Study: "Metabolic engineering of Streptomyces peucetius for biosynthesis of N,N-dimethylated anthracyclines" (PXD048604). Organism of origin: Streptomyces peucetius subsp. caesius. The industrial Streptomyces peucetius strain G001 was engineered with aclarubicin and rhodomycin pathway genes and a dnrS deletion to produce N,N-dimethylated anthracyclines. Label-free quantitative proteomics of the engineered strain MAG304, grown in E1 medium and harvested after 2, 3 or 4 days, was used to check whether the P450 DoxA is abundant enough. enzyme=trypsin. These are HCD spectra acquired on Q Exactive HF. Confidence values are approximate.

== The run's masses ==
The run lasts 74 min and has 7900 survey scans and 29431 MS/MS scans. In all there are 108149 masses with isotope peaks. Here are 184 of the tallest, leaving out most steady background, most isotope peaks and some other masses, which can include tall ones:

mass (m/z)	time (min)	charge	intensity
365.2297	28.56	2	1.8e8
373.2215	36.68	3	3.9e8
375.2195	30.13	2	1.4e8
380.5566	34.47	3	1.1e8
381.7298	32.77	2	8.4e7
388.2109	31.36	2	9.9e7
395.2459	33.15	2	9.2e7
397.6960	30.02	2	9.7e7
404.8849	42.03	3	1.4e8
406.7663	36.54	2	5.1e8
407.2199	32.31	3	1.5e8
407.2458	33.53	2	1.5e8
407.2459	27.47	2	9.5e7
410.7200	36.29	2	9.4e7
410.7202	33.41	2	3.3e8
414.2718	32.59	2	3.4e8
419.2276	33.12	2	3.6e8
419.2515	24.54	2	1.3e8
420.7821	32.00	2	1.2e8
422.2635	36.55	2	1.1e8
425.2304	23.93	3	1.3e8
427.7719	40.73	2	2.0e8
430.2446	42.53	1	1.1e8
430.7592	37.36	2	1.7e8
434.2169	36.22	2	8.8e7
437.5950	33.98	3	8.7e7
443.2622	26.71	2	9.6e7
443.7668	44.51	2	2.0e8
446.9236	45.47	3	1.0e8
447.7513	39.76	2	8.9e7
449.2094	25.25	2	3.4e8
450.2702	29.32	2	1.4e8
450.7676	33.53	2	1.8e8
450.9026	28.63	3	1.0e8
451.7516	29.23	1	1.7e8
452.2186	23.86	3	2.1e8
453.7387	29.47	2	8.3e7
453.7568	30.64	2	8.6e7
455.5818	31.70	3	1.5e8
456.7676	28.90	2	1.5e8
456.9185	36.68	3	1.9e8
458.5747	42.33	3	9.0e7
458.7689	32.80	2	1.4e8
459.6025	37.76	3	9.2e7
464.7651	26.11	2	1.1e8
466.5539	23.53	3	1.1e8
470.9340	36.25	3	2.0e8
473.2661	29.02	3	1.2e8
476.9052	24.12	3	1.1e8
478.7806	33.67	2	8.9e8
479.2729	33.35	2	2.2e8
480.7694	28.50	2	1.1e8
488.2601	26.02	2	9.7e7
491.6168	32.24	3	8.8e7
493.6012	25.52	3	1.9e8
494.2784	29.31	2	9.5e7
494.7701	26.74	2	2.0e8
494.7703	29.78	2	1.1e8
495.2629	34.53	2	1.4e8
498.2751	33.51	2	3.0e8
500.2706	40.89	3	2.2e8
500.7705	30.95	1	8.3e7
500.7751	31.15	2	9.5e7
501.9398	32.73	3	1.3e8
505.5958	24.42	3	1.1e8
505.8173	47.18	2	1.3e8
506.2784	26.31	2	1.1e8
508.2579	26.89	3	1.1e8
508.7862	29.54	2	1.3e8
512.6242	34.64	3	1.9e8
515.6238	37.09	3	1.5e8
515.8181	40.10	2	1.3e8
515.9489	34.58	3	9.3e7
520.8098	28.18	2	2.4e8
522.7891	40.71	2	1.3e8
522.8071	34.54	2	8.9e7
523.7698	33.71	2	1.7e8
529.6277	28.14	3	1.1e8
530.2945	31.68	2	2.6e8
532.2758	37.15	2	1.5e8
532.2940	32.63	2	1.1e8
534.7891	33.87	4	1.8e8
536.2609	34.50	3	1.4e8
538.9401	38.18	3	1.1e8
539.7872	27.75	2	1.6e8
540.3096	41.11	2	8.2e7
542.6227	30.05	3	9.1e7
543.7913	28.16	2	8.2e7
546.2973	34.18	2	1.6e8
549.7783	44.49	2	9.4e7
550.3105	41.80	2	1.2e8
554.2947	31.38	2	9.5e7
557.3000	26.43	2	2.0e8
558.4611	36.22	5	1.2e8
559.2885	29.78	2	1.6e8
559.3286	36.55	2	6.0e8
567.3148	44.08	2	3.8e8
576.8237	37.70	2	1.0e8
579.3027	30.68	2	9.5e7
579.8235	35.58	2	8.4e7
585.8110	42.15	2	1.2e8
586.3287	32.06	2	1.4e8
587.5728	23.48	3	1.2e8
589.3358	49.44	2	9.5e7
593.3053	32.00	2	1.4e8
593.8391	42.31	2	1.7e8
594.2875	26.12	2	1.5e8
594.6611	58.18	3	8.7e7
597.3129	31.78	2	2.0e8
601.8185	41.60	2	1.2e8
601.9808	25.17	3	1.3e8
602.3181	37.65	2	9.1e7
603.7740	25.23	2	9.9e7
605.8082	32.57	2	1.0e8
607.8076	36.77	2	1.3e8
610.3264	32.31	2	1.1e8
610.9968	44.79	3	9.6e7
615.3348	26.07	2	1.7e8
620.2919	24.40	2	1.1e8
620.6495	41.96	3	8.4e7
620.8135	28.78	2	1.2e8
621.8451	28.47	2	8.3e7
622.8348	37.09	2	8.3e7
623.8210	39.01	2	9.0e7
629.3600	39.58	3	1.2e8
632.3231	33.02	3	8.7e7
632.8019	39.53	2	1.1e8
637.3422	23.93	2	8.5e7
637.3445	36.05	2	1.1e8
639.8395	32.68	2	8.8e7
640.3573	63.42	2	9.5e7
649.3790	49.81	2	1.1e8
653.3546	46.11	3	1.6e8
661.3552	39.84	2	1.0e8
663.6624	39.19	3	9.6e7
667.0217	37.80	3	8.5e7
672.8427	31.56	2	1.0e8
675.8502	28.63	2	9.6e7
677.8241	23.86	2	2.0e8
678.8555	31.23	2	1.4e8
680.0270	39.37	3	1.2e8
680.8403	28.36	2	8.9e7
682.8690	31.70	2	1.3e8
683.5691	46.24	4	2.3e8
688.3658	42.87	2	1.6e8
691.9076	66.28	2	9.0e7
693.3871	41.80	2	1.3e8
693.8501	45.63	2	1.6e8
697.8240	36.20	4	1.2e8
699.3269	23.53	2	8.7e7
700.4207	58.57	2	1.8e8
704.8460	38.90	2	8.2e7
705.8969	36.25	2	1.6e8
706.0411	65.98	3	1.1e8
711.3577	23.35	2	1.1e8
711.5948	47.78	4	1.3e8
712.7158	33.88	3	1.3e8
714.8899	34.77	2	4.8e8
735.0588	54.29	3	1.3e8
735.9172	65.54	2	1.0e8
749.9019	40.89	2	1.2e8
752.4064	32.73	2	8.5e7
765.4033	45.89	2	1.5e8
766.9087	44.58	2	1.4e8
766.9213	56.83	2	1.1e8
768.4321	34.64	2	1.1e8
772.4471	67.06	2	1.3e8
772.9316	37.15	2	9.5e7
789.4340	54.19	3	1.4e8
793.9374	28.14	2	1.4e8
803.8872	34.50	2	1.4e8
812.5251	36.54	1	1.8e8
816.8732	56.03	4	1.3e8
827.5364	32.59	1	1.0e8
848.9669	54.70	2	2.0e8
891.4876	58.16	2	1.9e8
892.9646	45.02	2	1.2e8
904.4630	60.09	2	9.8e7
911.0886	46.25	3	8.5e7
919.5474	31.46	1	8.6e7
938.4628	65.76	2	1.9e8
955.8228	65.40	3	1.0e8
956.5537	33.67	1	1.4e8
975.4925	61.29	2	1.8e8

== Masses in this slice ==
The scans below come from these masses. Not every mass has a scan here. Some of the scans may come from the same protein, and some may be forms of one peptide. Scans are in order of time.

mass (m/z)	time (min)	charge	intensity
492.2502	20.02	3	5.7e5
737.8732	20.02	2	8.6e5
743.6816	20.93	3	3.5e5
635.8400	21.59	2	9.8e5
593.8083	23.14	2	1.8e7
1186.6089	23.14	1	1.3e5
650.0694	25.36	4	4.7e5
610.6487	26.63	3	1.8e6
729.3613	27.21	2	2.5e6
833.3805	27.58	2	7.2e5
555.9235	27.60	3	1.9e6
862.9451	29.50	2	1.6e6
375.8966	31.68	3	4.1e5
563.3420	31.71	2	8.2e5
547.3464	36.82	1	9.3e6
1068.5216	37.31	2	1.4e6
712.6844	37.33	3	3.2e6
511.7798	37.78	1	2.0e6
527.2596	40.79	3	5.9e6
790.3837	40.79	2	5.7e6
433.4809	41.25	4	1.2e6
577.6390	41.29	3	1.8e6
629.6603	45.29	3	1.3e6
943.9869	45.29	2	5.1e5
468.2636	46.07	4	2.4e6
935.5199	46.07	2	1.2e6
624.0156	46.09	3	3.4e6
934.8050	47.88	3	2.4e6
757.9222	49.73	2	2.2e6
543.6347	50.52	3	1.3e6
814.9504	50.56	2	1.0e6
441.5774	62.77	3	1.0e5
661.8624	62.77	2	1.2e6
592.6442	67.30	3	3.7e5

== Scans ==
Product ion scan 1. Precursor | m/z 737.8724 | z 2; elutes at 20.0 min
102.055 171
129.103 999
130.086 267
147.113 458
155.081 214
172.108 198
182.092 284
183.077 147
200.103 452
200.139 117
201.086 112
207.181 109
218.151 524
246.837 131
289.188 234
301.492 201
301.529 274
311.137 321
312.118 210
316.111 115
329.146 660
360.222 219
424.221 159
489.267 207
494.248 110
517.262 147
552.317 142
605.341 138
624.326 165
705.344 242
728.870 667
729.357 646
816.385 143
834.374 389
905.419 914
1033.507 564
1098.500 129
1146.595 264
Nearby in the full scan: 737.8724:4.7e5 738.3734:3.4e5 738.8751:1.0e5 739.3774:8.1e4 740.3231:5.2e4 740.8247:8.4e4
Fragment annotation:
147.113: y1 +K
218.151: y2 +A
289.188: y3 +A
360.222: y4 +A
489.267: y5 +E
705.344: y7 +TD
834.374: y8 +E
905.419: y9 +A
1033.507: y10 +K
517.262: y10++
1146.595: y11 +I
200.103: b2 +QA
329.146: b3 +E
129.103: y1-H2O
130.086: y1-NH3
200.139: y2-H2O
816.385: y8-H2O
182.092: b2-H2O
183.077: b2-NH3
311.137: b3-H2O
312.118: b3-NH3
424.221: b4-H2O
552.317: b5-H2O
624.326: b6-NH3
1098.500: b10-NH3
172.108: a2
728.870: precursor-H2O++
729.357: precursor-NH3++
201.086: internal AE
316.111: internal DEA
102.055: imm(E)
Possible peptides: {"QAEIKAETDEAAAK": "almost certain, 99%"}

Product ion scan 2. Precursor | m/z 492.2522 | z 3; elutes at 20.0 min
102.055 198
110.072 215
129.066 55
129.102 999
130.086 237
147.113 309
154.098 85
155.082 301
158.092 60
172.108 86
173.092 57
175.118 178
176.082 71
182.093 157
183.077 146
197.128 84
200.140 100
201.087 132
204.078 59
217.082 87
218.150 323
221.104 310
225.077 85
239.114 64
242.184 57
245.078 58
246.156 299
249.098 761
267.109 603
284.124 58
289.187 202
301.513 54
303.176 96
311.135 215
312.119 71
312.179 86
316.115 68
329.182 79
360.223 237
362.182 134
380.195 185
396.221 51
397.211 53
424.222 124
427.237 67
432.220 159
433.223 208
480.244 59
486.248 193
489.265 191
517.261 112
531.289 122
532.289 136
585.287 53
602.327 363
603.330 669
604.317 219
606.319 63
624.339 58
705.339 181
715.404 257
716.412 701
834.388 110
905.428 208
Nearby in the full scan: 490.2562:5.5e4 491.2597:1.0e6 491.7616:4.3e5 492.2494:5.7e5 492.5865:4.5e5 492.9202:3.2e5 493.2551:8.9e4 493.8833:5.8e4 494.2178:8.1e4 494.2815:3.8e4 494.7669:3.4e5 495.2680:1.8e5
The same neutral mass as scan 1, at another charge and at about the same time. The peaks in common include that scan's y2, y3, y4, y5, y7, y8, y9 and y10++.
Fragment annotation:
147.113: y1 +K
218.150: y2 +A
289.187: y3 +A
360.223: y4 +A
489.265: y5 +E
705.339: y7 +TD
834.388: y8 +E
905.428: y9 +A
517.261: y10++ +K
129.102: y1-H2O
130.086: y1-NH3
200.140: y2-H2O
182.093: b2-H2O
183.077: b2-NH3
311.135: b3-H2O
312.119: b3-NH3
424.222: b4-H2O
624.339: b6-NH3
312.179: b6-H2O++
172.108: a2
486.248: precursor-H2O+++
316.115: internal DEA
329.182: internal KAE
102.055: imm(E)
Possible peptides: {"QAEIKAETDEAAAK": "almost certain, 99%"}
Likely also present: EHIAVGEAR (2+), giving y1 175.118, y2 246.156, b2 267.109, b3 380.195, y4 432.220, y5 531.289, y6 602.327

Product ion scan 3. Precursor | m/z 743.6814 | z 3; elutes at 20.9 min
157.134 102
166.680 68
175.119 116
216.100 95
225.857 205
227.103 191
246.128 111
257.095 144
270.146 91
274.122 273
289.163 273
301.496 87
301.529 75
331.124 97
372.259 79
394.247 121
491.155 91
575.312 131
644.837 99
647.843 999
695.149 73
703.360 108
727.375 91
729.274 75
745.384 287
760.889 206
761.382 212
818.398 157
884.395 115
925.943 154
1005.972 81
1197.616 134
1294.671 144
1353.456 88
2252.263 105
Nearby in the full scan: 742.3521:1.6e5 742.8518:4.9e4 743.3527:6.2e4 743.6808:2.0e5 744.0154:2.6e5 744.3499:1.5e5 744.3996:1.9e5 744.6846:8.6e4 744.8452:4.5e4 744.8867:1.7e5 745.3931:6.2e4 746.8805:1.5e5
Fragment annotation: no ion series assigned
Possible peptides: no peptide assigned

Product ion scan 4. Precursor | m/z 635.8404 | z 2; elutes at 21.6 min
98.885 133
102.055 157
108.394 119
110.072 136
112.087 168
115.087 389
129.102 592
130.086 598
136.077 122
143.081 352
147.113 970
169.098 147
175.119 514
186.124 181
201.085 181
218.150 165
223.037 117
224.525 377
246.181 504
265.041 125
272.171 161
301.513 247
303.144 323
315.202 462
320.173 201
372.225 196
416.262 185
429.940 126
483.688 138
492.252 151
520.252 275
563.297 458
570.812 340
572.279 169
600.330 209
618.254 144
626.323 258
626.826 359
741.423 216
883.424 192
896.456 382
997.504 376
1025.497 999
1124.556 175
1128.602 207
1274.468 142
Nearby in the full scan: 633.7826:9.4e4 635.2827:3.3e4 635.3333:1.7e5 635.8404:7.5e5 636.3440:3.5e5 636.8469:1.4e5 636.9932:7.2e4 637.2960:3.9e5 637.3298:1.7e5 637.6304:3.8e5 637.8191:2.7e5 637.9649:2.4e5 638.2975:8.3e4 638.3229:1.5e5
Fragment annotation:
147.113: y1 +K
246.181: y2 +V
1128.602: y10
600.330: y11++ +A
143.081: b2 +AA
572.279: b6
896.456: b9 +PLN
1025.497: b10 +E
1124.556: b11 +V
129.102: y1-H2O
130.086: y1-NH3
115.087: a2
997.504: a10
626.826: precursor-H2O++
102.055: imm(E)
112.087: imm(R-NH3)
Possible peptides: {"AAGSERPLNEVK": "almost certain, 99%"}
Protein: Helix-turn-helix domain-containing protein (OGH68_20745, A0ABY6IBR2)

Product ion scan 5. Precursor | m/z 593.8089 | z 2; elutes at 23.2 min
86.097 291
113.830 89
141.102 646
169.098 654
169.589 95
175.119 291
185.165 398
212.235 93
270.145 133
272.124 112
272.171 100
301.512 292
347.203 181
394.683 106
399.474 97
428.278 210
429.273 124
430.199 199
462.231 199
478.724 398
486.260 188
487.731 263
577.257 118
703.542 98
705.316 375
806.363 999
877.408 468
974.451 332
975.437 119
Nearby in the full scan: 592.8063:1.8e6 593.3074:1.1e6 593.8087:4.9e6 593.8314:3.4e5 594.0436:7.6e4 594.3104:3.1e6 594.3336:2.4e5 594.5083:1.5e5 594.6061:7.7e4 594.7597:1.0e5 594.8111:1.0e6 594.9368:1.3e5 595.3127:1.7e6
Fragment annotation:
175.119: y1 +R
347.203: y3 +TA
462.231: y4 +D
577.257: y5 +D
705.316: y7 +GA
806.363: y8 +T
877.408: y9 +A
974.451: y10 +P
487.731: y10++
394.683: y8-H2O++
430.199: y9-H2O++
478.724: y10-H2O++
185.165: a2
141.102: internal PA-CO
169.098: internal PA
270.145: internal PAT
86.097: imm(L/I)
Possible peptides: {"LVPATGADDTAR": "almost certain, 99%"}

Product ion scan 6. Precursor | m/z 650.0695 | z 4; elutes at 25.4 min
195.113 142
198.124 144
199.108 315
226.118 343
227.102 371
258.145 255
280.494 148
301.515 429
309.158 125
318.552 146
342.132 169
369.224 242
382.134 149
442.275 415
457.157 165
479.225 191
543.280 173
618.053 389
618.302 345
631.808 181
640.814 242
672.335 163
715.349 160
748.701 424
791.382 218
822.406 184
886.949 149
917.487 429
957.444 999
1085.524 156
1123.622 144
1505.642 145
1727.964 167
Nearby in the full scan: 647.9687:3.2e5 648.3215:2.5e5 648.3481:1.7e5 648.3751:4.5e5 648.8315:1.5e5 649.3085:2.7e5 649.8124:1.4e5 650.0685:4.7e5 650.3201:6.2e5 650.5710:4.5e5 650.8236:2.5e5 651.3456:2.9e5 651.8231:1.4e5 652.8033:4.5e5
Fragment annotation:
442.275: y4
957.444: y8
479.225: y8++
1085.524: y9 +K
543.280: y9++
715.349: y12++ +KTD
822.406: y14++ +DV
791.382: y21+++
618.053: y22++++ +P
226.118: b3 +AGP
198.124: a3
342.132: internal PED
457.157: internal PEDD
618.302: y22++++ isotope
Possible peptides: {"AGPEDDVAAKDVKTDKPEC[+57.0215]EPVAR": "highly likely, 90%"}

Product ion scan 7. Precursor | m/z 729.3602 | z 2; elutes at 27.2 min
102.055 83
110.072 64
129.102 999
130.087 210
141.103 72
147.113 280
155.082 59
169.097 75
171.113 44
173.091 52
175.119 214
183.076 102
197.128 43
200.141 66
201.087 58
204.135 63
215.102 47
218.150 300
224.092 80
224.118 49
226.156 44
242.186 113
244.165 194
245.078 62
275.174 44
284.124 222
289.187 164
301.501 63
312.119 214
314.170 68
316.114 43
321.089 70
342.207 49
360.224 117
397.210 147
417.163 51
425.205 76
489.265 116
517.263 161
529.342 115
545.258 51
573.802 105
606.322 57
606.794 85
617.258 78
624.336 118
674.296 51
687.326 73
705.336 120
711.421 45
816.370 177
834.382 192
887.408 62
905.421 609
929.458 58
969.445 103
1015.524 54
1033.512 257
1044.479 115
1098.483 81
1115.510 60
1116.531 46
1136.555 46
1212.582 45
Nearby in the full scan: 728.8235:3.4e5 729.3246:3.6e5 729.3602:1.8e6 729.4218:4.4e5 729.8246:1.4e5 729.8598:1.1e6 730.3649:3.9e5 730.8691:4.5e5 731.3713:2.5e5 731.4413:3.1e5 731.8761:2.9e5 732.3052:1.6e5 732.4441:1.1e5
Relative to scan 1, the neutral mass is about 17.02 Da lighter. Recurring here: scan 1's y3, y4, y5, y7, y8, y9, y10 and y10++. Moved by the same mass: scan 1's b2 to 183.076, b3 to 312.119.
Fragment annotation:
147.113: y1 +K
218.150: y2 +A
289.187: y3 +A
360.224: y4 +A
489.265: y5 +E
705.336: y7 +TD
834.382: y8 +E
905.421: y9 +A
1033.512: y10 +K
517.263: y10++
573.802: y11++ +I
183.076: b2 +[-17.0265]-QA
312.119: b3 +E
425.205: b4 +I
624.336: b6 +KA
969.445: b9 +ETD
1098.483: b10 +E
129.102: y1-H2O
130.087: y1-NH3
200.141: y2-H2O
687.326: y7-H2O
816.370: y8-H2O
887.408: y9-H2O
606.322: b6-H2O
155.082: a2
284.124: a3
397.210: a4
173.091: internal AE-CO
201.087: internal AE
242.186: internal IK
245.078: internal DE
314.170: internal AEI
316.114: internal DEA
417.163: internal AETD
102.055: imm(E)
Possible peptides: {"[-17.0265]-QAEIKAETDEAAAK": "almost certain, 99%"}

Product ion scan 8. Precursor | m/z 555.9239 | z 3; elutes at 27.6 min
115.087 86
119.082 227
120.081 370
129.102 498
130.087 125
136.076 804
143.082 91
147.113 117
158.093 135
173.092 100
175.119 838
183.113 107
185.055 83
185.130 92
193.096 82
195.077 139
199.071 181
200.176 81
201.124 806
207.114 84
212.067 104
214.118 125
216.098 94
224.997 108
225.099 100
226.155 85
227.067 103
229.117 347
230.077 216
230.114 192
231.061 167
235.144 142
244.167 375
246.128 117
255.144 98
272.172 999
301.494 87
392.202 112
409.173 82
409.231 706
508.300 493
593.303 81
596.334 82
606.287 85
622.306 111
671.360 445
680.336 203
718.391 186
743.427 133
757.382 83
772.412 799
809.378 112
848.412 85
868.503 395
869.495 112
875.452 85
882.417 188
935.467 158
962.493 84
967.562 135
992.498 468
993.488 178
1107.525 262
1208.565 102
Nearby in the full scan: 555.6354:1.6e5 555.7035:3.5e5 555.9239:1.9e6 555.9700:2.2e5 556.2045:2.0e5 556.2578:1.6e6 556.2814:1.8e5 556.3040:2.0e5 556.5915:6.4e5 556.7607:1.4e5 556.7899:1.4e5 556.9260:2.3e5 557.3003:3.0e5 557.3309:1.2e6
Fragment annotation:
175.119: y1 +R
272.172: y2 +P
409.231: y3 +H
508.300: y4 +V
671.360: y5 +Y
772.412: y6 +T
935.467: y7 +Y
992.498: y8 +G
1107.525: y9 +D
1208.565: y10 +T
229.117: b2 +VE
158.093: y1-NH3
255.144: y2-NH3
392.202: y3-NH3
201.124: a2
216.098: internal NT
230.077: internal DN
136.076: imm(Y)
Possible peptides: {"VEDNTDGYTYVHPR": "almost certain, 99%"}

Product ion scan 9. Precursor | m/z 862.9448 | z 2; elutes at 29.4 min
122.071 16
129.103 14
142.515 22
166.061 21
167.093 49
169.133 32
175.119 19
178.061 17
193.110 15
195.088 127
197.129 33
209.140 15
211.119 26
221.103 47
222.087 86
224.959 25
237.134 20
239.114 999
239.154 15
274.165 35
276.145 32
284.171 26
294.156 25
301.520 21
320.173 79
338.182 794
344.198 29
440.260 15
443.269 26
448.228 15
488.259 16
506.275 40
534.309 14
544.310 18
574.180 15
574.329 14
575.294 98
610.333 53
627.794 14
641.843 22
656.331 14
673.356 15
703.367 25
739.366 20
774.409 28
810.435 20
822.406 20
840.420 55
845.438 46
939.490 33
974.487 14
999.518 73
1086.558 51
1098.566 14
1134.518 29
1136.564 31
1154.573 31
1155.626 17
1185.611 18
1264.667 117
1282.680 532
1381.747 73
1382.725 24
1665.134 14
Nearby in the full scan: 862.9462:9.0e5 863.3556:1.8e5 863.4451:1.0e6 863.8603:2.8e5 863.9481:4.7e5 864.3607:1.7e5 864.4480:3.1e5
Fragment annotation: no ion series assigned
Possible peptides: no peptide assigned

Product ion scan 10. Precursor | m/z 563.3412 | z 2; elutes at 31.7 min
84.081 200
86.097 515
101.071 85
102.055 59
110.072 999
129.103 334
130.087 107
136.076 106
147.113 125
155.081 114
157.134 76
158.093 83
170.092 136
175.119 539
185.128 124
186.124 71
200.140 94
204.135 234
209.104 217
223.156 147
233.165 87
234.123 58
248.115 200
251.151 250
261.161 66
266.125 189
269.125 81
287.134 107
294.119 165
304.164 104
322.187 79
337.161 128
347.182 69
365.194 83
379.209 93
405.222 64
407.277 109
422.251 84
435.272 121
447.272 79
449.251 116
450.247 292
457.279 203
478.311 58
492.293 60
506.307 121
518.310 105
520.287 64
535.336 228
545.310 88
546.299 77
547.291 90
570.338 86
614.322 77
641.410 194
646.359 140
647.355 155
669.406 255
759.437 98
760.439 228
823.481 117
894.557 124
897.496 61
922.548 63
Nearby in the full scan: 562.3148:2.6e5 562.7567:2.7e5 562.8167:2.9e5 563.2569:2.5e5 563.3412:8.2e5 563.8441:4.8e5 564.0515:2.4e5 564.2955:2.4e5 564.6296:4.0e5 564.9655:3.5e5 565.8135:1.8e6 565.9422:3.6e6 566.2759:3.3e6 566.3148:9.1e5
Fragment annotation:
147.113: y1 +K
204.135: y2 +G
457.279: y5 +PGV
570.338: b6
669.406: b7 +V
823.481: b9 +PG
922.548: b10 +V
129.103: y1-H2O
130.087: y1-NH3
186.124: y2-H2O
641.410: a7
894.557: a10
84.081: imm(K-NH3)
86.097: imm(L/I)
Possible peptides: {"RVGISGVPGVGK": "highly likely, 90%"}
Protein: Methylmalonyl Co-A mutase-associated GTPase MeaB (meaB, A0ABY6I1Z9)

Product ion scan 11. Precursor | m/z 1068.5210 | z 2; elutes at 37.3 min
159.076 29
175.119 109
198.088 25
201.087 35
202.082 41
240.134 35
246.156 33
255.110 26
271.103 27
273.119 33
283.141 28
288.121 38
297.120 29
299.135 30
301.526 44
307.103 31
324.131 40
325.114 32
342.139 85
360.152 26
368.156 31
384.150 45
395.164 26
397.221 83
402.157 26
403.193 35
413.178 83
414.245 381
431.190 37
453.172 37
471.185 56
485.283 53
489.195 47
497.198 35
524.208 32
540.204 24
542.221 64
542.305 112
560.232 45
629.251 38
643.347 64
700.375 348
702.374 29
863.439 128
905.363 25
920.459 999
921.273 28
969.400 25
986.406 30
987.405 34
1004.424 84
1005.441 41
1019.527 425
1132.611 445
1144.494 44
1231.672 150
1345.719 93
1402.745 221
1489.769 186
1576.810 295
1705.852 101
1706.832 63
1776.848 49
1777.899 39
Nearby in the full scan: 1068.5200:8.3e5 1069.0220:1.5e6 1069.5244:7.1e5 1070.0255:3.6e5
Fragment annotation:
175.119: y1 +R
246.156: y2 +A
414.245: y4 +PA
485.283: y5 +A
542.305: y6 +G
643.347: y7 +T
700.375: y8 +G
863.439: y9 +Y
920.459: y10 +G
1019.527: y11 +V
1132.611: y12 +L
1231.672: y13 +V
1345.719: y14 +N
1402.745: y15 +G
1489.769: y16 +S
1576.810: y17 +S
1705.852: y18 +E
159.076: b2 +AS
273.119: b4 +GG
360.152: b5 +S
431.190: b6 +A
560.232: b7 +E
905.363: b11
1004.424: b12 +V
397.221: y4-NH3
198.088: b3-H2O
255.110: b4-H2O
342.139: b5-H2O
413.178: b6-H2O
542.221: b7-H2O
629.251: b8-H2O
987.405: b12-NH3
403.193: a6
201.087: internal AE
202.082: internal SGG
240.134: internal APA
288.121: internal SAE
Possible peptides: {"ASGGSAESSGNVLVGYGTGAPAAR": "almost certain, 99%"}

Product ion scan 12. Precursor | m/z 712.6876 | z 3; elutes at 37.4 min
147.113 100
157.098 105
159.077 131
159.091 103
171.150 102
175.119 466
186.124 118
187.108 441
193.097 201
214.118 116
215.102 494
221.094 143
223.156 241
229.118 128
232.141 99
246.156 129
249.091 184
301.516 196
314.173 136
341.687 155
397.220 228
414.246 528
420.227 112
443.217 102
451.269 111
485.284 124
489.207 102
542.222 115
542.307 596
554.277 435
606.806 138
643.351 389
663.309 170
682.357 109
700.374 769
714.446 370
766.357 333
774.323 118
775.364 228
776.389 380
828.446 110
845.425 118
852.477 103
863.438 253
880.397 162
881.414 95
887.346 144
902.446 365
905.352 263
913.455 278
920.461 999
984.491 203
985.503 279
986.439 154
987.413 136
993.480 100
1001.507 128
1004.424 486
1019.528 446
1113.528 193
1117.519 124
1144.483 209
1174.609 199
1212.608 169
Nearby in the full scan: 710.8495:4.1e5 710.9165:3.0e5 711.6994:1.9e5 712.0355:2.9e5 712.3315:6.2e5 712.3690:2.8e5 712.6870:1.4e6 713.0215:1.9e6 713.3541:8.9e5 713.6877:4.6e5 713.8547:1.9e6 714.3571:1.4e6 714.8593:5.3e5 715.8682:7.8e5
The same neutral mass as scan 11, at another charge and at about the same time. Recurring here: that scan's y4, y5, y6, y7, y8, y9, y10 and y11.
Fragment annotation:
175.119: y1 +R
246.156: y2 +A
414.246: y4 +PA
485.284: y5 +A
542.307: y6 +G
643.351: y7 +T
700.374: y8 +G
863.438: y9 +Y
920.461: y10 +G
1019.528: y11 +V
159.077: b2 +AS
905.352: b11
1004.424: b12 +V
1117.519: b13 +L
397.220: y4-NH3
682.357: y8-H2O
341.687: y8-H2O++
845.425: y9-H2O
902.446: y10-H2O
1001.507: y11-H2O
542.222: b7-H2O
887.346: b11-H2O
987.413: b12-NH3
157.098: internal VG
186.124: internal NV-CO
193.097: internal GY-CO
214.118: internal NV
221.094: internal GY
Possible peptides: {"ASGGSAESSGNVLVGYGTGAPAAR": "highly likely, 90%"}

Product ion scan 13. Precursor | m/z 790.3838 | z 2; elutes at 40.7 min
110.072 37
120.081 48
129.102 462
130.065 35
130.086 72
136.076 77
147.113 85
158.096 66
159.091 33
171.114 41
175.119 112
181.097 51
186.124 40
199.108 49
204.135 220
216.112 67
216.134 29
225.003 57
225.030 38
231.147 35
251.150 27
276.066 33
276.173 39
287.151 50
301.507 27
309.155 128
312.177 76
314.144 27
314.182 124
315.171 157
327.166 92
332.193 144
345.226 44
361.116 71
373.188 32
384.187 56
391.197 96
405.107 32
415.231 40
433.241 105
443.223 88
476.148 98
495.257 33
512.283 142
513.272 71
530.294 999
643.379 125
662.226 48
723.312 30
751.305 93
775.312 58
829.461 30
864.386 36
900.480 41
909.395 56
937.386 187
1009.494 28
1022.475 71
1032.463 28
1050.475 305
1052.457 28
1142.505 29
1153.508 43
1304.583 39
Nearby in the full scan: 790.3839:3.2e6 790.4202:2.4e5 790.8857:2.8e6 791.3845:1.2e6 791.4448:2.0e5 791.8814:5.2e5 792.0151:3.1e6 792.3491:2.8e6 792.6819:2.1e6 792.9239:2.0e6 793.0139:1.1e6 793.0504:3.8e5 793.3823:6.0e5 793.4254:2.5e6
Fragment annotation:
147.113: y1 +K
204.135: y2 +G
332.193: y3 +Q
433.241: y4 +T
530.294: y5 +P
643.379: y6 +I
829.461: y7 +W
415.231: y7++
900.480: y8 +A
1304.583: y11 +DC[+57.0215]E
276.173: b2 +KF
391.197: b3 +D
751.305: b6 +C[+57.0215]EA
937.386: b7 +W
1050.475: b8 +I
129.102: y1-H2O
130.086: y1-NH3
186.124: y2-H2O
314.182: y3-H2O
315.171: y3-NH3
512.283: y5-H2O
513.272: y5-NH3
373.188: b3-H2O
1032.463: b8-H2O
723.312: a6
909.395: a7
1022.475: a8
171.114: internal PT-CO
181.097: internal PT-H2O
199.108: internal PT
276.066: internal DC[+57.0215]
309.155: internal PTQ-H2O
327.166: internal PTQ
361.116: internal C[+57.0215]EA
384.187: internal PTQG
405.107: internal DC[+57.0215]E
476.148: internal DC[+57.0215]EA
120.081: imm(F)
159.091: imm(W)
Possible peptides: {"KFDC[+57.0215]EAWIPTQGK": "almost certain, 99%"}

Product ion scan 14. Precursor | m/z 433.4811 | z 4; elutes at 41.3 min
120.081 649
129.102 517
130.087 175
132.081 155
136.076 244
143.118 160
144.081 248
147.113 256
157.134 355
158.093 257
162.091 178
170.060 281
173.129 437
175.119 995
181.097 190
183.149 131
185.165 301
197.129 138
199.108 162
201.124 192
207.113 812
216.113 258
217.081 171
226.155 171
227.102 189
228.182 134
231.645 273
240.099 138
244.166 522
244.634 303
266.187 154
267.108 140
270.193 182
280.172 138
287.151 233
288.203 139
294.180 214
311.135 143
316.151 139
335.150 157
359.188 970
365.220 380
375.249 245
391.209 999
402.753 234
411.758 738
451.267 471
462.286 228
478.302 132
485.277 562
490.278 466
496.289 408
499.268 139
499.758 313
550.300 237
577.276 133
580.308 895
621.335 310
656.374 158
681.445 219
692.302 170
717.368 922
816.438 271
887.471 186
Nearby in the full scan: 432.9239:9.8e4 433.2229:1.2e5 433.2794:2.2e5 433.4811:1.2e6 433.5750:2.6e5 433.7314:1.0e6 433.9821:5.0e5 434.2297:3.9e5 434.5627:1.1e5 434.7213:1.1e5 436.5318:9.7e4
Fragment annotation:
175.119: y1 +R
288.203: y2 +L
451.267: y3 +Y
580.308: y4 +E
717.368: y5 +H
359.188: y5++
816.438: y6 +V
887.471: y7 +A
391.209: b3 +SFR
490.278: b4 +V
158.093: y1-NH3
270.193: y2-H2O
499.758: y8-NH3++
207.113: a2
462.286: a4
197.129: internal VP
199.108: internal PE-CO
227.102: internal PE
267.108: internal HE
120.081: imm(F)
136.076: imm(Y)
Possible peptides: {"SFRVPEQAVHEYLR": "almost certain, 99%"}
Protein: Helix-turn-helix domain-containing protein (OGH68_20745, A0ABY6IBR2)

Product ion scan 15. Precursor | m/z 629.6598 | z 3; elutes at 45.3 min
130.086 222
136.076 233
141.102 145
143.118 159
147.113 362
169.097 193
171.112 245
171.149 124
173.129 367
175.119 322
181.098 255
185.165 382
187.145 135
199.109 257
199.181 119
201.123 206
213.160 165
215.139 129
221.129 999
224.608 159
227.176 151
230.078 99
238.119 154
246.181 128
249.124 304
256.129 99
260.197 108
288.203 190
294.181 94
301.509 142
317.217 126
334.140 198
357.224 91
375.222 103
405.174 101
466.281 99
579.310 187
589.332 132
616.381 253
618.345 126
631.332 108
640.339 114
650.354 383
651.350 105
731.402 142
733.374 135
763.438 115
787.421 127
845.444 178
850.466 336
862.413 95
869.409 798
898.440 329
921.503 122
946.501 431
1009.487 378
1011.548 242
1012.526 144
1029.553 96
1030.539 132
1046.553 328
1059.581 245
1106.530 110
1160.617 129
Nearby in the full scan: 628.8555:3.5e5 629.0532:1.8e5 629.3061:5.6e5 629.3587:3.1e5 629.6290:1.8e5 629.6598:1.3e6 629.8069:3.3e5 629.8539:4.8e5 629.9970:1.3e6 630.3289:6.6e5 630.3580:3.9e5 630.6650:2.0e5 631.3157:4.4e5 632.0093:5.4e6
Fragment annotation:
147.113: y1 +K
246.181: y2 +V
317.217: y3 +A
579.310: y5 +FD
650.354: y6 +A
763.438: y7 +I
850.466: y8 +S
921.503: y9 +A
201.123: b2 +TV
357.224: b3 +R
640.339: b6 +GPE
869.409: b9 +GGD
130.086: y1-NH3
1106.530: b12-H2O
862.413: b18-NH3++
173.129: a2
230.078: internal GGD
238.119: internal PAS-H2O
256.129: internal PAS
334.140: internal AFD
405.174: internal AFDA
Possible peptides: {"TVRGPEGGDPASIAFDAVK": "almost certain, 99%"}

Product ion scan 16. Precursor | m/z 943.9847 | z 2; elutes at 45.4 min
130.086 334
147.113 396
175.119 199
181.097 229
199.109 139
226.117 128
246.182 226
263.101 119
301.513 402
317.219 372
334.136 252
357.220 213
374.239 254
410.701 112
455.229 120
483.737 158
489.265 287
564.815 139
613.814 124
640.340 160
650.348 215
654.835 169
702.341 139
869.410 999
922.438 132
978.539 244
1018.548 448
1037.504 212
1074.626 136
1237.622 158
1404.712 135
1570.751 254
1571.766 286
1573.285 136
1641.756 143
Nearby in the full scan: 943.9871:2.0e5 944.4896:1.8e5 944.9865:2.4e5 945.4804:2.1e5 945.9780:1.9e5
The same neutral mass as scan 15, in a different charge state and at about the same time. Shared peaks include scan 15's b3, b6, b9, y1, y2, y3 and y6.
Fragment annotation:
147.113: y1 +K
246.182: y2 +V
317.219: y3 +A
650.348: y6 +AFD
1018.548: y10
357.220: b3 +TVR
640.340: b6 +GPE
869.410: b9 +GGD
483.737: b10++ +P
1037.504: b11 +A
1237.622: b13 +SI
654.835: b14++ +A
1570.751: b16 +FD
130.086: y1-NH3
263.101: internal FD
1571.766: b16 isotope
Possible peptides: {"TVRGPEGGDPASIAFDAVK": "almost certain, 99%"}

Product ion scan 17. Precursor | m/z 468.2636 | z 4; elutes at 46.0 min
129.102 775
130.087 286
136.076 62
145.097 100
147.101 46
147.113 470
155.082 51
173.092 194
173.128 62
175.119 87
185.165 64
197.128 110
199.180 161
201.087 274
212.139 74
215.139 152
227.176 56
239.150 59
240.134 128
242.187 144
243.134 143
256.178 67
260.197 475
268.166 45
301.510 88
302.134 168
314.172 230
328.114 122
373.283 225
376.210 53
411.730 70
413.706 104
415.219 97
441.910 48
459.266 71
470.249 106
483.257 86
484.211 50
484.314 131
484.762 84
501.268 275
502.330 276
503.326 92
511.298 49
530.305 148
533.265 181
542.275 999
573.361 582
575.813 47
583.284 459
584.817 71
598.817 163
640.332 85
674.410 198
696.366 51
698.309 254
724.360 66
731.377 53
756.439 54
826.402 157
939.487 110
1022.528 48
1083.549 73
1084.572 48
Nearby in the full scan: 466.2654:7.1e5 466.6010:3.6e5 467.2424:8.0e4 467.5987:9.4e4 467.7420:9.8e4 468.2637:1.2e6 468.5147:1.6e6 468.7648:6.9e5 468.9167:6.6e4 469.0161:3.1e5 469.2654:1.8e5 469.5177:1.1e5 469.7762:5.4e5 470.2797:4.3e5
Fragment annotation:
147.113: y1 +K
260.197: y2 +I
373.283: y3 +I
573.361: y5 +AE
674.410: y6 +T
501.268: b5
756.439: b7 +VR
484.762: b9++ +PD
1083.549: b10 +D
542.275: b10++
598.817: b11++ +L
129.102: y1-H2O
130.087: y1-NH3
242.187: y2-H2O
484.314: y4-H2O
240.134: b3-H2O
483.257: b5-H2O
533.265: b10-H2O++
640.332: b12-H2O++
145.097: internal TA-CO
155.082: internal TA-H2O
173.092: internal TA
197.128: internal LT-H2O
199.180: internal II-CO
201.087: internal AE
215.139: internal LT
227.176: internal II
243.134: internal EI
256.178: internal VR
302.134: internal TAE
314.172: internal AEI
328.114: internal PDD
415.219: internal LTAE
Possible peptides: {"GSLKDVRPDDLTAEIIK": "almost certain, 99%"}

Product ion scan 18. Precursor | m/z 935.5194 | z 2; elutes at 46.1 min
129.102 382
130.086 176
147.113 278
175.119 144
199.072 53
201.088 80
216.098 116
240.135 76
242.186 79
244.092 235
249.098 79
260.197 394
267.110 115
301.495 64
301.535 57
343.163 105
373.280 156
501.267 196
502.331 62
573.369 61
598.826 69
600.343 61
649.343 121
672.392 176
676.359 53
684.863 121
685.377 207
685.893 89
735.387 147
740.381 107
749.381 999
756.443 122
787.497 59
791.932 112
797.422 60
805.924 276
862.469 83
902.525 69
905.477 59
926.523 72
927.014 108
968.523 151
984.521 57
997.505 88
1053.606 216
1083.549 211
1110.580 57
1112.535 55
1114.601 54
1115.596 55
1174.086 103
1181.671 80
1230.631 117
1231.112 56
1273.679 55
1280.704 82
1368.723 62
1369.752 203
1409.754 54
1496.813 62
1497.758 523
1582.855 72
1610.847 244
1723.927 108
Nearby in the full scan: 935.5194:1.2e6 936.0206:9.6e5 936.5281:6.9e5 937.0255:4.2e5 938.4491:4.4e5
Same neutral mass as scan 17, at another charge and at about the same time. Recurring here: that scan's b5, b7, b10, b11++, y1, y2, y3 and y5.
Fragment annotation:
147.113: y1 +K
260.197: y2 +I
373.280: y3 +I
502.331: y4 +E
573.369: y5 +A
787.497: y7 +LT
902.525: y8 +D
1114.601: y10 +PD
1369.752: y12 +VR
685.377: y12++
501.267: b5
600.343: b6 +V
756.443: b7 +R
968.523: b9 +PD
1083.549: b10 +D
598.826: b11++ +L
649.343: b12++ +T
1368.723: b13 +A
684.863: b13++
1497.758: b14 +E
749.381: b14++
1610.847: b15 +I
805.924: b15++
1723.927: b16 +I
862.469: b16++
129.102: y1-H2O
130.086: y1-NH3
242.186: y2-H2O
240.135: b3-H2O
676.359: b13-NH3++
740.381: b14-H2O++
797.422: b15-NH3++
1582.855: a15
926.523: precursor-H2O++
927.014: precursor-NH3++
201.088: internal AE
1115.596: y10 isotope
Possible peptides: {"GSLKDVRPDDLTAEIIK": "almost certain, 99%"}

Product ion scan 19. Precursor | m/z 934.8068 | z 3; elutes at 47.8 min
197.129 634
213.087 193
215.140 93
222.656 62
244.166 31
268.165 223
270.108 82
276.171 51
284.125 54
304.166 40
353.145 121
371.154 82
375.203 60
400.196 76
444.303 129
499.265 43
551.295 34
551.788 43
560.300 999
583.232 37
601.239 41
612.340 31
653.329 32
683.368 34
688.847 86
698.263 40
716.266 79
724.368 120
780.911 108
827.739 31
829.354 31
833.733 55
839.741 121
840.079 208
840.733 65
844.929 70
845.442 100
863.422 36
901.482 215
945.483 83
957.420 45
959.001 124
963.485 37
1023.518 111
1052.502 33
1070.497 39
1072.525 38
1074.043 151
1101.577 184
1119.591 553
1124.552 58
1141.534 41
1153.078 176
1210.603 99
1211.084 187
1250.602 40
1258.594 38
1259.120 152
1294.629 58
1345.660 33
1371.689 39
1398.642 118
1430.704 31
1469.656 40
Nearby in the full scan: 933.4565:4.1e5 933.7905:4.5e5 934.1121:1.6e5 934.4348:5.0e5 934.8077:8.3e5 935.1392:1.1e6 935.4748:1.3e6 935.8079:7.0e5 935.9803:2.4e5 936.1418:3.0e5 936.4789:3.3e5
Fragment annotation:
444.303: y3 +LRR
222.656: y3++
1119.591: y9
560.300: y9++
653.329: y11++ +AD
688.847: y12++ +A
724.368: y13++ +A
780.911: y14++ +L
844.929: y15++ +Q
901.482: y16++ +L
959.001: y17++ +D
1023.518: y18++ +E
1074.043: y19++ +T
1124.552: y20++ +T
1153.078: y21++ +G
1210.603: y22++ +D
1259.120: y23++ +P
839.741: y23+++
1294.629: y24++ +A
863.422: y24+++
215.140: b2 +IT
1101.577: y9-H2O
551.295: y9-H2O++
551.788: y9-NH3++
1430.704: y13-NH3
1250.602: y23-NH3++
197.129: b2-H2O
268.165: b3-H2O
213.087: internal PD
270.108: internal PDG
284.125: internal APD
371.154: internal PDGT
840.079: y23+++ isotope
Possible peptides: {"ITAPDGTTEDLQLAAADPTYAQDLRR": "almost certain, 99%"}

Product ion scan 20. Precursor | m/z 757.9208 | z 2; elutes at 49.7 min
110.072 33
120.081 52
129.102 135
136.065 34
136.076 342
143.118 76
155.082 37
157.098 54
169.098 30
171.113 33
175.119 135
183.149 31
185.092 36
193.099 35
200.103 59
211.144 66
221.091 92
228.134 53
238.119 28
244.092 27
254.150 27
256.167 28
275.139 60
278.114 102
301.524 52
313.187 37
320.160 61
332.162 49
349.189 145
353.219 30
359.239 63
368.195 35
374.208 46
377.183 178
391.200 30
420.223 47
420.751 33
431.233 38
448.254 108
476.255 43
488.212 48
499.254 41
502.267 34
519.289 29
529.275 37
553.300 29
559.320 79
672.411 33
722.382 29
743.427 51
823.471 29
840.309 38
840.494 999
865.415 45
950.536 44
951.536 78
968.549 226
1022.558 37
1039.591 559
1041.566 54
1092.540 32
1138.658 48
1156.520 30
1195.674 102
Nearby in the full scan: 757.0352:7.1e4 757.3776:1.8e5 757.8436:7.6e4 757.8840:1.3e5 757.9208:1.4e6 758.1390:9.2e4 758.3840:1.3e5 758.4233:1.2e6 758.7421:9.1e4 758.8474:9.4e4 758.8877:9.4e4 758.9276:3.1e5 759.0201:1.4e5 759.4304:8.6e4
Fragment annotation:
175.119: y1 +R
359.239: y3 +AL
559.320: y5 +AE
672.411: y6 +I
840.494: y8 +PA
420.751: y8++
968.549: y9 +Q
1039.591: y10 +A
1138.658: y11 +V
1195.674: y12 +G
157.098: b2 +VG
320.160: b3 +Y
377.183: b4 +G
476.255: b5 +V
823.471: y8-NH3
950.536: y9-H2O
951.536: y9-NH3
1022.558: y10-NH3
529.275: b6-H2O
129.102: a2
349.189: a4
448.254: a5
143.118: internal VA-CO
169.098: internal PA
171.113: internal VA
193.099: internal GY-CO
200.103: internal AQ
221.091: internal GY
228.134: internal GVA
256.167: internal AIA
278.114: internal GYG
353.219: internal PAIA
368.195: internal AQPA
391.200: internal YGVA
553.300: internal PAIAEA
136.076: imm(Y)
Possible peptides: {"VGYGVAQPAIAEALR": "almost certain, 99%"}

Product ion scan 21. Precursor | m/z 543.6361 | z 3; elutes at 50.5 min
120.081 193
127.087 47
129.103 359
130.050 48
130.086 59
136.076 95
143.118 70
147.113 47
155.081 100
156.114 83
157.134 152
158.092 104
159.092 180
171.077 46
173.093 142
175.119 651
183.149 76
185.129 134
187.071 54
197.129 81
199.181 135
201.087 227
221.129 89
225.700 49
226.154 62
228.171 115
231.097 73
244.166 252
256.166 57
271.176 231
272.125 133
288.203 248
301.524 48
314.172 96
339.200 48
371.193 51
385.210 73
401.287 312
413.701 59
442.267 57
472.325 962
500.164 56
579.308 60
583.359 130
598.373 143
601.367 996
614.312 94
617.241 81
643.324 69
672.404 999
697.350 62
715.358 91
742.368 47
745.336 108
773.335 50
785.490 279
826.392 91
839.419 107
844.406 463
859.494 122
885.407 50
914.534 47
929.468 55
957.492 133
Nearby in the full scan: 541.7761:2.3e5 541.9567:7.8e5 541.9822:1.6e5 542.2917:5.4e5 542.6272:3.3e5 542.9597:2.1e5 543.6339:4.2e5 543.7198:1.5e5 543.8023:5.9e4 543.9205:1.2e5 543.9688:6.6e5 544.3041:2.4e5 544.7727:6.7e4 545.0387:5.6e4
Fragment annotation:
175.119: y1 +R
288.203: y2 +L
401.287: y3 +I
472.325: y4 +A
601.367: y5 +E
672.404: y6 +A
785.490: y7 +L
914.534: y8 +E
228.171: b2 +VK
442.267: b4 +VD
614.312: b6 +GD
715.358: b7 +T
844.406: b8 +E
957.492: b9 +L
158.092: y1-NH3
271.176: y2-NH3
583.359: y5-H2O
643.324: y12-NH3++
697.350: b7-H2O
826.392: b8-H2O
413.701: b8-H2O++
157.134: internal LA-CO
173.093: internal AE-CO
185.129: internal LA
201.087: internal AE
231.097: internal TE
272.125: internal VDG
314.172: internal ELA
385.210: internal LAEA
Possible peptides: {"VKVDGDTELAEAILR": "almost certain, 98%"}

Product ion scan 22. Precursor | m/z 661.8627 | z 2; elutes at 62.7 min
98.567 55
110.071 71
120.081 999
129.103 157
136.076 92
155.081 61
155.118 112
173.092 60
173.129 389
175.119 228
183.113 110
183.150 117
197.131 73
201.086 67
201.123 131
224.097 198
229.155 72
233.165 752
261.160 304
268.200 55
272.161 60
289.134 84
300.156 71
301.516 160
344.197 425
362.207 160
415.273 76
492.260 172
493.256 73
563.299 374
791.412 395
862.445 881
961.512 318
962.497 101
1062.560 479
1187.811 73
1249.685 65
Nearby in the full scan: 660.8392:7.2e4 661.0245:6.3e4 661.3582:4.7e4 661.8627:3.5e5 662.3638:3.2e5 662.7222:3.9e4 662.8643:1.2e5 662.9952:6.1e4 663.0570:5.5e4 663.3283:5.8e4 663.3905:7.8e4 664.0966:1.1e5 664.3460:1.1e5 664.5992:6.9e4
Fragment annotation:
175.119: y1 +R
492.260: y4 +SVM
563.299: y5 +A
791.412: y7 +EV
862.445: y8 +A
961.512: y9 +V
1062.560: y10 +T
261.160: b2 +FL
362.207: b3 +T
289.134: y2-NH3
344.197: b3-H2O
233.165: a2
173.092: internal AE-CO
173.129: internal TV-CO
183.113: internal TV-H2O
201.086: internal AE
201.123: internal TV
272.161: internal TVA
300.156: internal VAE
120.081: imm(F)
Possible peptides: {"FLTVAEVASVMR": "almost certain, 99%"}
Protein: Helix-turn-helix domain-containing protein (OGH68_20745, A0ABY6IBR2)

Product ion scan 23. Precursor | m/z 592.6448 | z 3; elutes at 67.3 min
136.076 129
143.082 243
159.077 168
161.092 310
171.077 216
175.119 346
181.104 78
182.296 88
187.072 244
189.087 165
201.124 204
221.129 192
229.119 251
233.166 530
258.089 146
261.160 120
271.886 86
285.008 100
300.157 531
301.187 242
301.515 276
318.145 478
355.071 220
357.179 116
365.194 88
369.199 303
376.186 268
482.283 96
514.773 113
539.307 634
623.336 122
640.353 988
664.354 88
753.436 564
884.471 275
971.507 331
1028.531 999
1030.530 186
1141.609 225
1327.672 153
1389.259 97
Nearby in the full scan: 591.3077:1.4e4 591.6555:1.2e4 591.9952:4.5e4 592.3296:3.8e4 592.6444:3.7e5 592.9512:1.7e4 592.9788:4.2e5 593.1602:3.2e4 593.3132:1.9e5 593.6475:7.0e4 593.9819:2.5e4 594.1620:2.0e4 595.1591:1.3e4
Fragment annotation:
175.119: y1 +R
369.199: y3 +GH
482.283: y4 +L
539.307: y5 +G
640.353: y6 +T
753.436: y7 +L
884.471: y8 +M
971.507: y9 +S
1028.531: y10 +G
514.773: y10++
1141.609: y11 +L
1327.672: y13 +DA
189.087: b2 +ST
171.077: b2-H2O
318.145: b3-H2O
161.092: a2
159.077: internal TG
187.072: internal DA
201.124: internal ID-CO
229.119: internal ID
233.166: internal FI-CO
261.160: internal FI
300.157: internal IDA
357.179: internal DALG
365.194: internal GLGH
376.186: internal FID
Possible peptides: {"STFIDALGSMLTGLGHR": "almost certain, 99%"}
Protein: Methylmalonyl Co-A mutase-associated GTPase MeaB (meaB, A0ABY6I1Z9)

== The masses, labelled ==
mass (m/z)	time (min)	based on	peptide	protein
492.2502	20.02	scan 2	QAEIKAETDEAAAK	-
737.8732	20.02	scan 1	QAEIKAETDEAAAK	-
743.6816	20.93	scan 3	unassigned	-
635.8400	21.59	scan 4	AAGSERPLNEVK	Helix-turn-helix domain-containing protein (A0ABY6IBR2)
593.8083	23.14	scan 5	LVPATGADDTAR	-
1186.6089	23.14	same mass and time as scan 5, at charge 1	LVPATGADDTAR	-
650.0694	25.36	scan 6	AGPEDDVAAKDVKTDKPEC[+57.0215]EPVAR	-
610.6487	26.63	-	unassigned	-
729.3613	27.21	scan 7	[-17.0265]-QAEIKAETDEAAAK	-
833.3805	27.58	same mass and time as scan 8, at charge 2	VEDNTDGYTYVHPR	-
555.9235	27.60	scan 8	VEDNTDGYTYVHPR	-
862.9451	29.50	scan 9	unassigned	-
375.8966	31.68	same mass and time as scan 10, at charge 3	RVGISGVPGVGK	meaB
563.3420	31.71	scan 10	RVGISGVPGVGK	meaB
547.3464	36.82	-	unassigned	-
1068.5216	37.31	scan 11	ASGGSAESSGNVLVGYGTGAPAAR	-
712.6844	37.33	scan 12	ASGGSAESSGNVLVGYGTGAPAAR	-
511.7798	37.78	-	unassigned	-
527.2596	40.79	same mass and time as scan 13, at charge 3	KFDC[+57.0215]EAWIPTQGK	-
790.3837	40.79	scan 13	KFDC[+57.0215]EAWIPTQGK	-
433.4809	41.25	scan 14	SFRVPEQAVHEYLR	Helix-turn-helix domain-containing protein (A0ABY6IBR2)
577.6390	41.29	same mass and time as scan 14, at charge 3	SFRVPEQAVHEYLR	Helix-turn-helix domain-containing protein (A0ABY6IBR2)
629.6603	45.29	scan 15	TVRGPEGGDPASIAFDAVK	-
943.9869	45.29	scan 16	TVRGPEGGDPASIAFDAVK	-
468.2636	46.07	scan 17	GSLKDVRPDDLTAEIIK	-
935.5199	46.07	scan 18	GSLKDVRPDDLTAEIIK	-
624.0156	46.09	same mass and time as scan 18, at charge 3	GSLKDVRPDDLTAEIIK	-
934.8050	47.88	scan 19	ITAPDGTTEDLQLAAADPTYAQDLRR	-
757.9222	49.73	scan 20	VGYGVAQPAIAEALR	-
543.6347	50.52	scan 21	VKVDGDTELAEAILR	-
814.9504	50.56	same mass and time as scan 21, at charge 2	VKVDGDTELAEAILR	-
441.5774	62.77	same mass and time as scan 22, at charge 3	FLTVAEVASVMR	Helix-turn-helix domain-containing protein (A0ABY6IBR2)
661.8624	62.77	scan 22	FLTVAEVASVMR	Helix-turn-helix domain-containing protein (A0ABY6IBR2)
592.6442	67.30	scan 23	STFIDALGSMLTGLGHR	meaB

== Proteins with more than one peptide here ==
- Scans 4, 14 and 22: 3 peptides of Helix-turn-helix domain-containing protein (OGH68_20745, A0ABY6IBR2). These scans cover residues 2-25 and 48-61 of its 70 residues.
- Scans 10 and 23: 2 peptides of Methylmalonyl Co-A mutase-associated GTPase MeaB (meaB, A0ABY6I1Z9). These scans cover residues 56-84 of its 328 residues.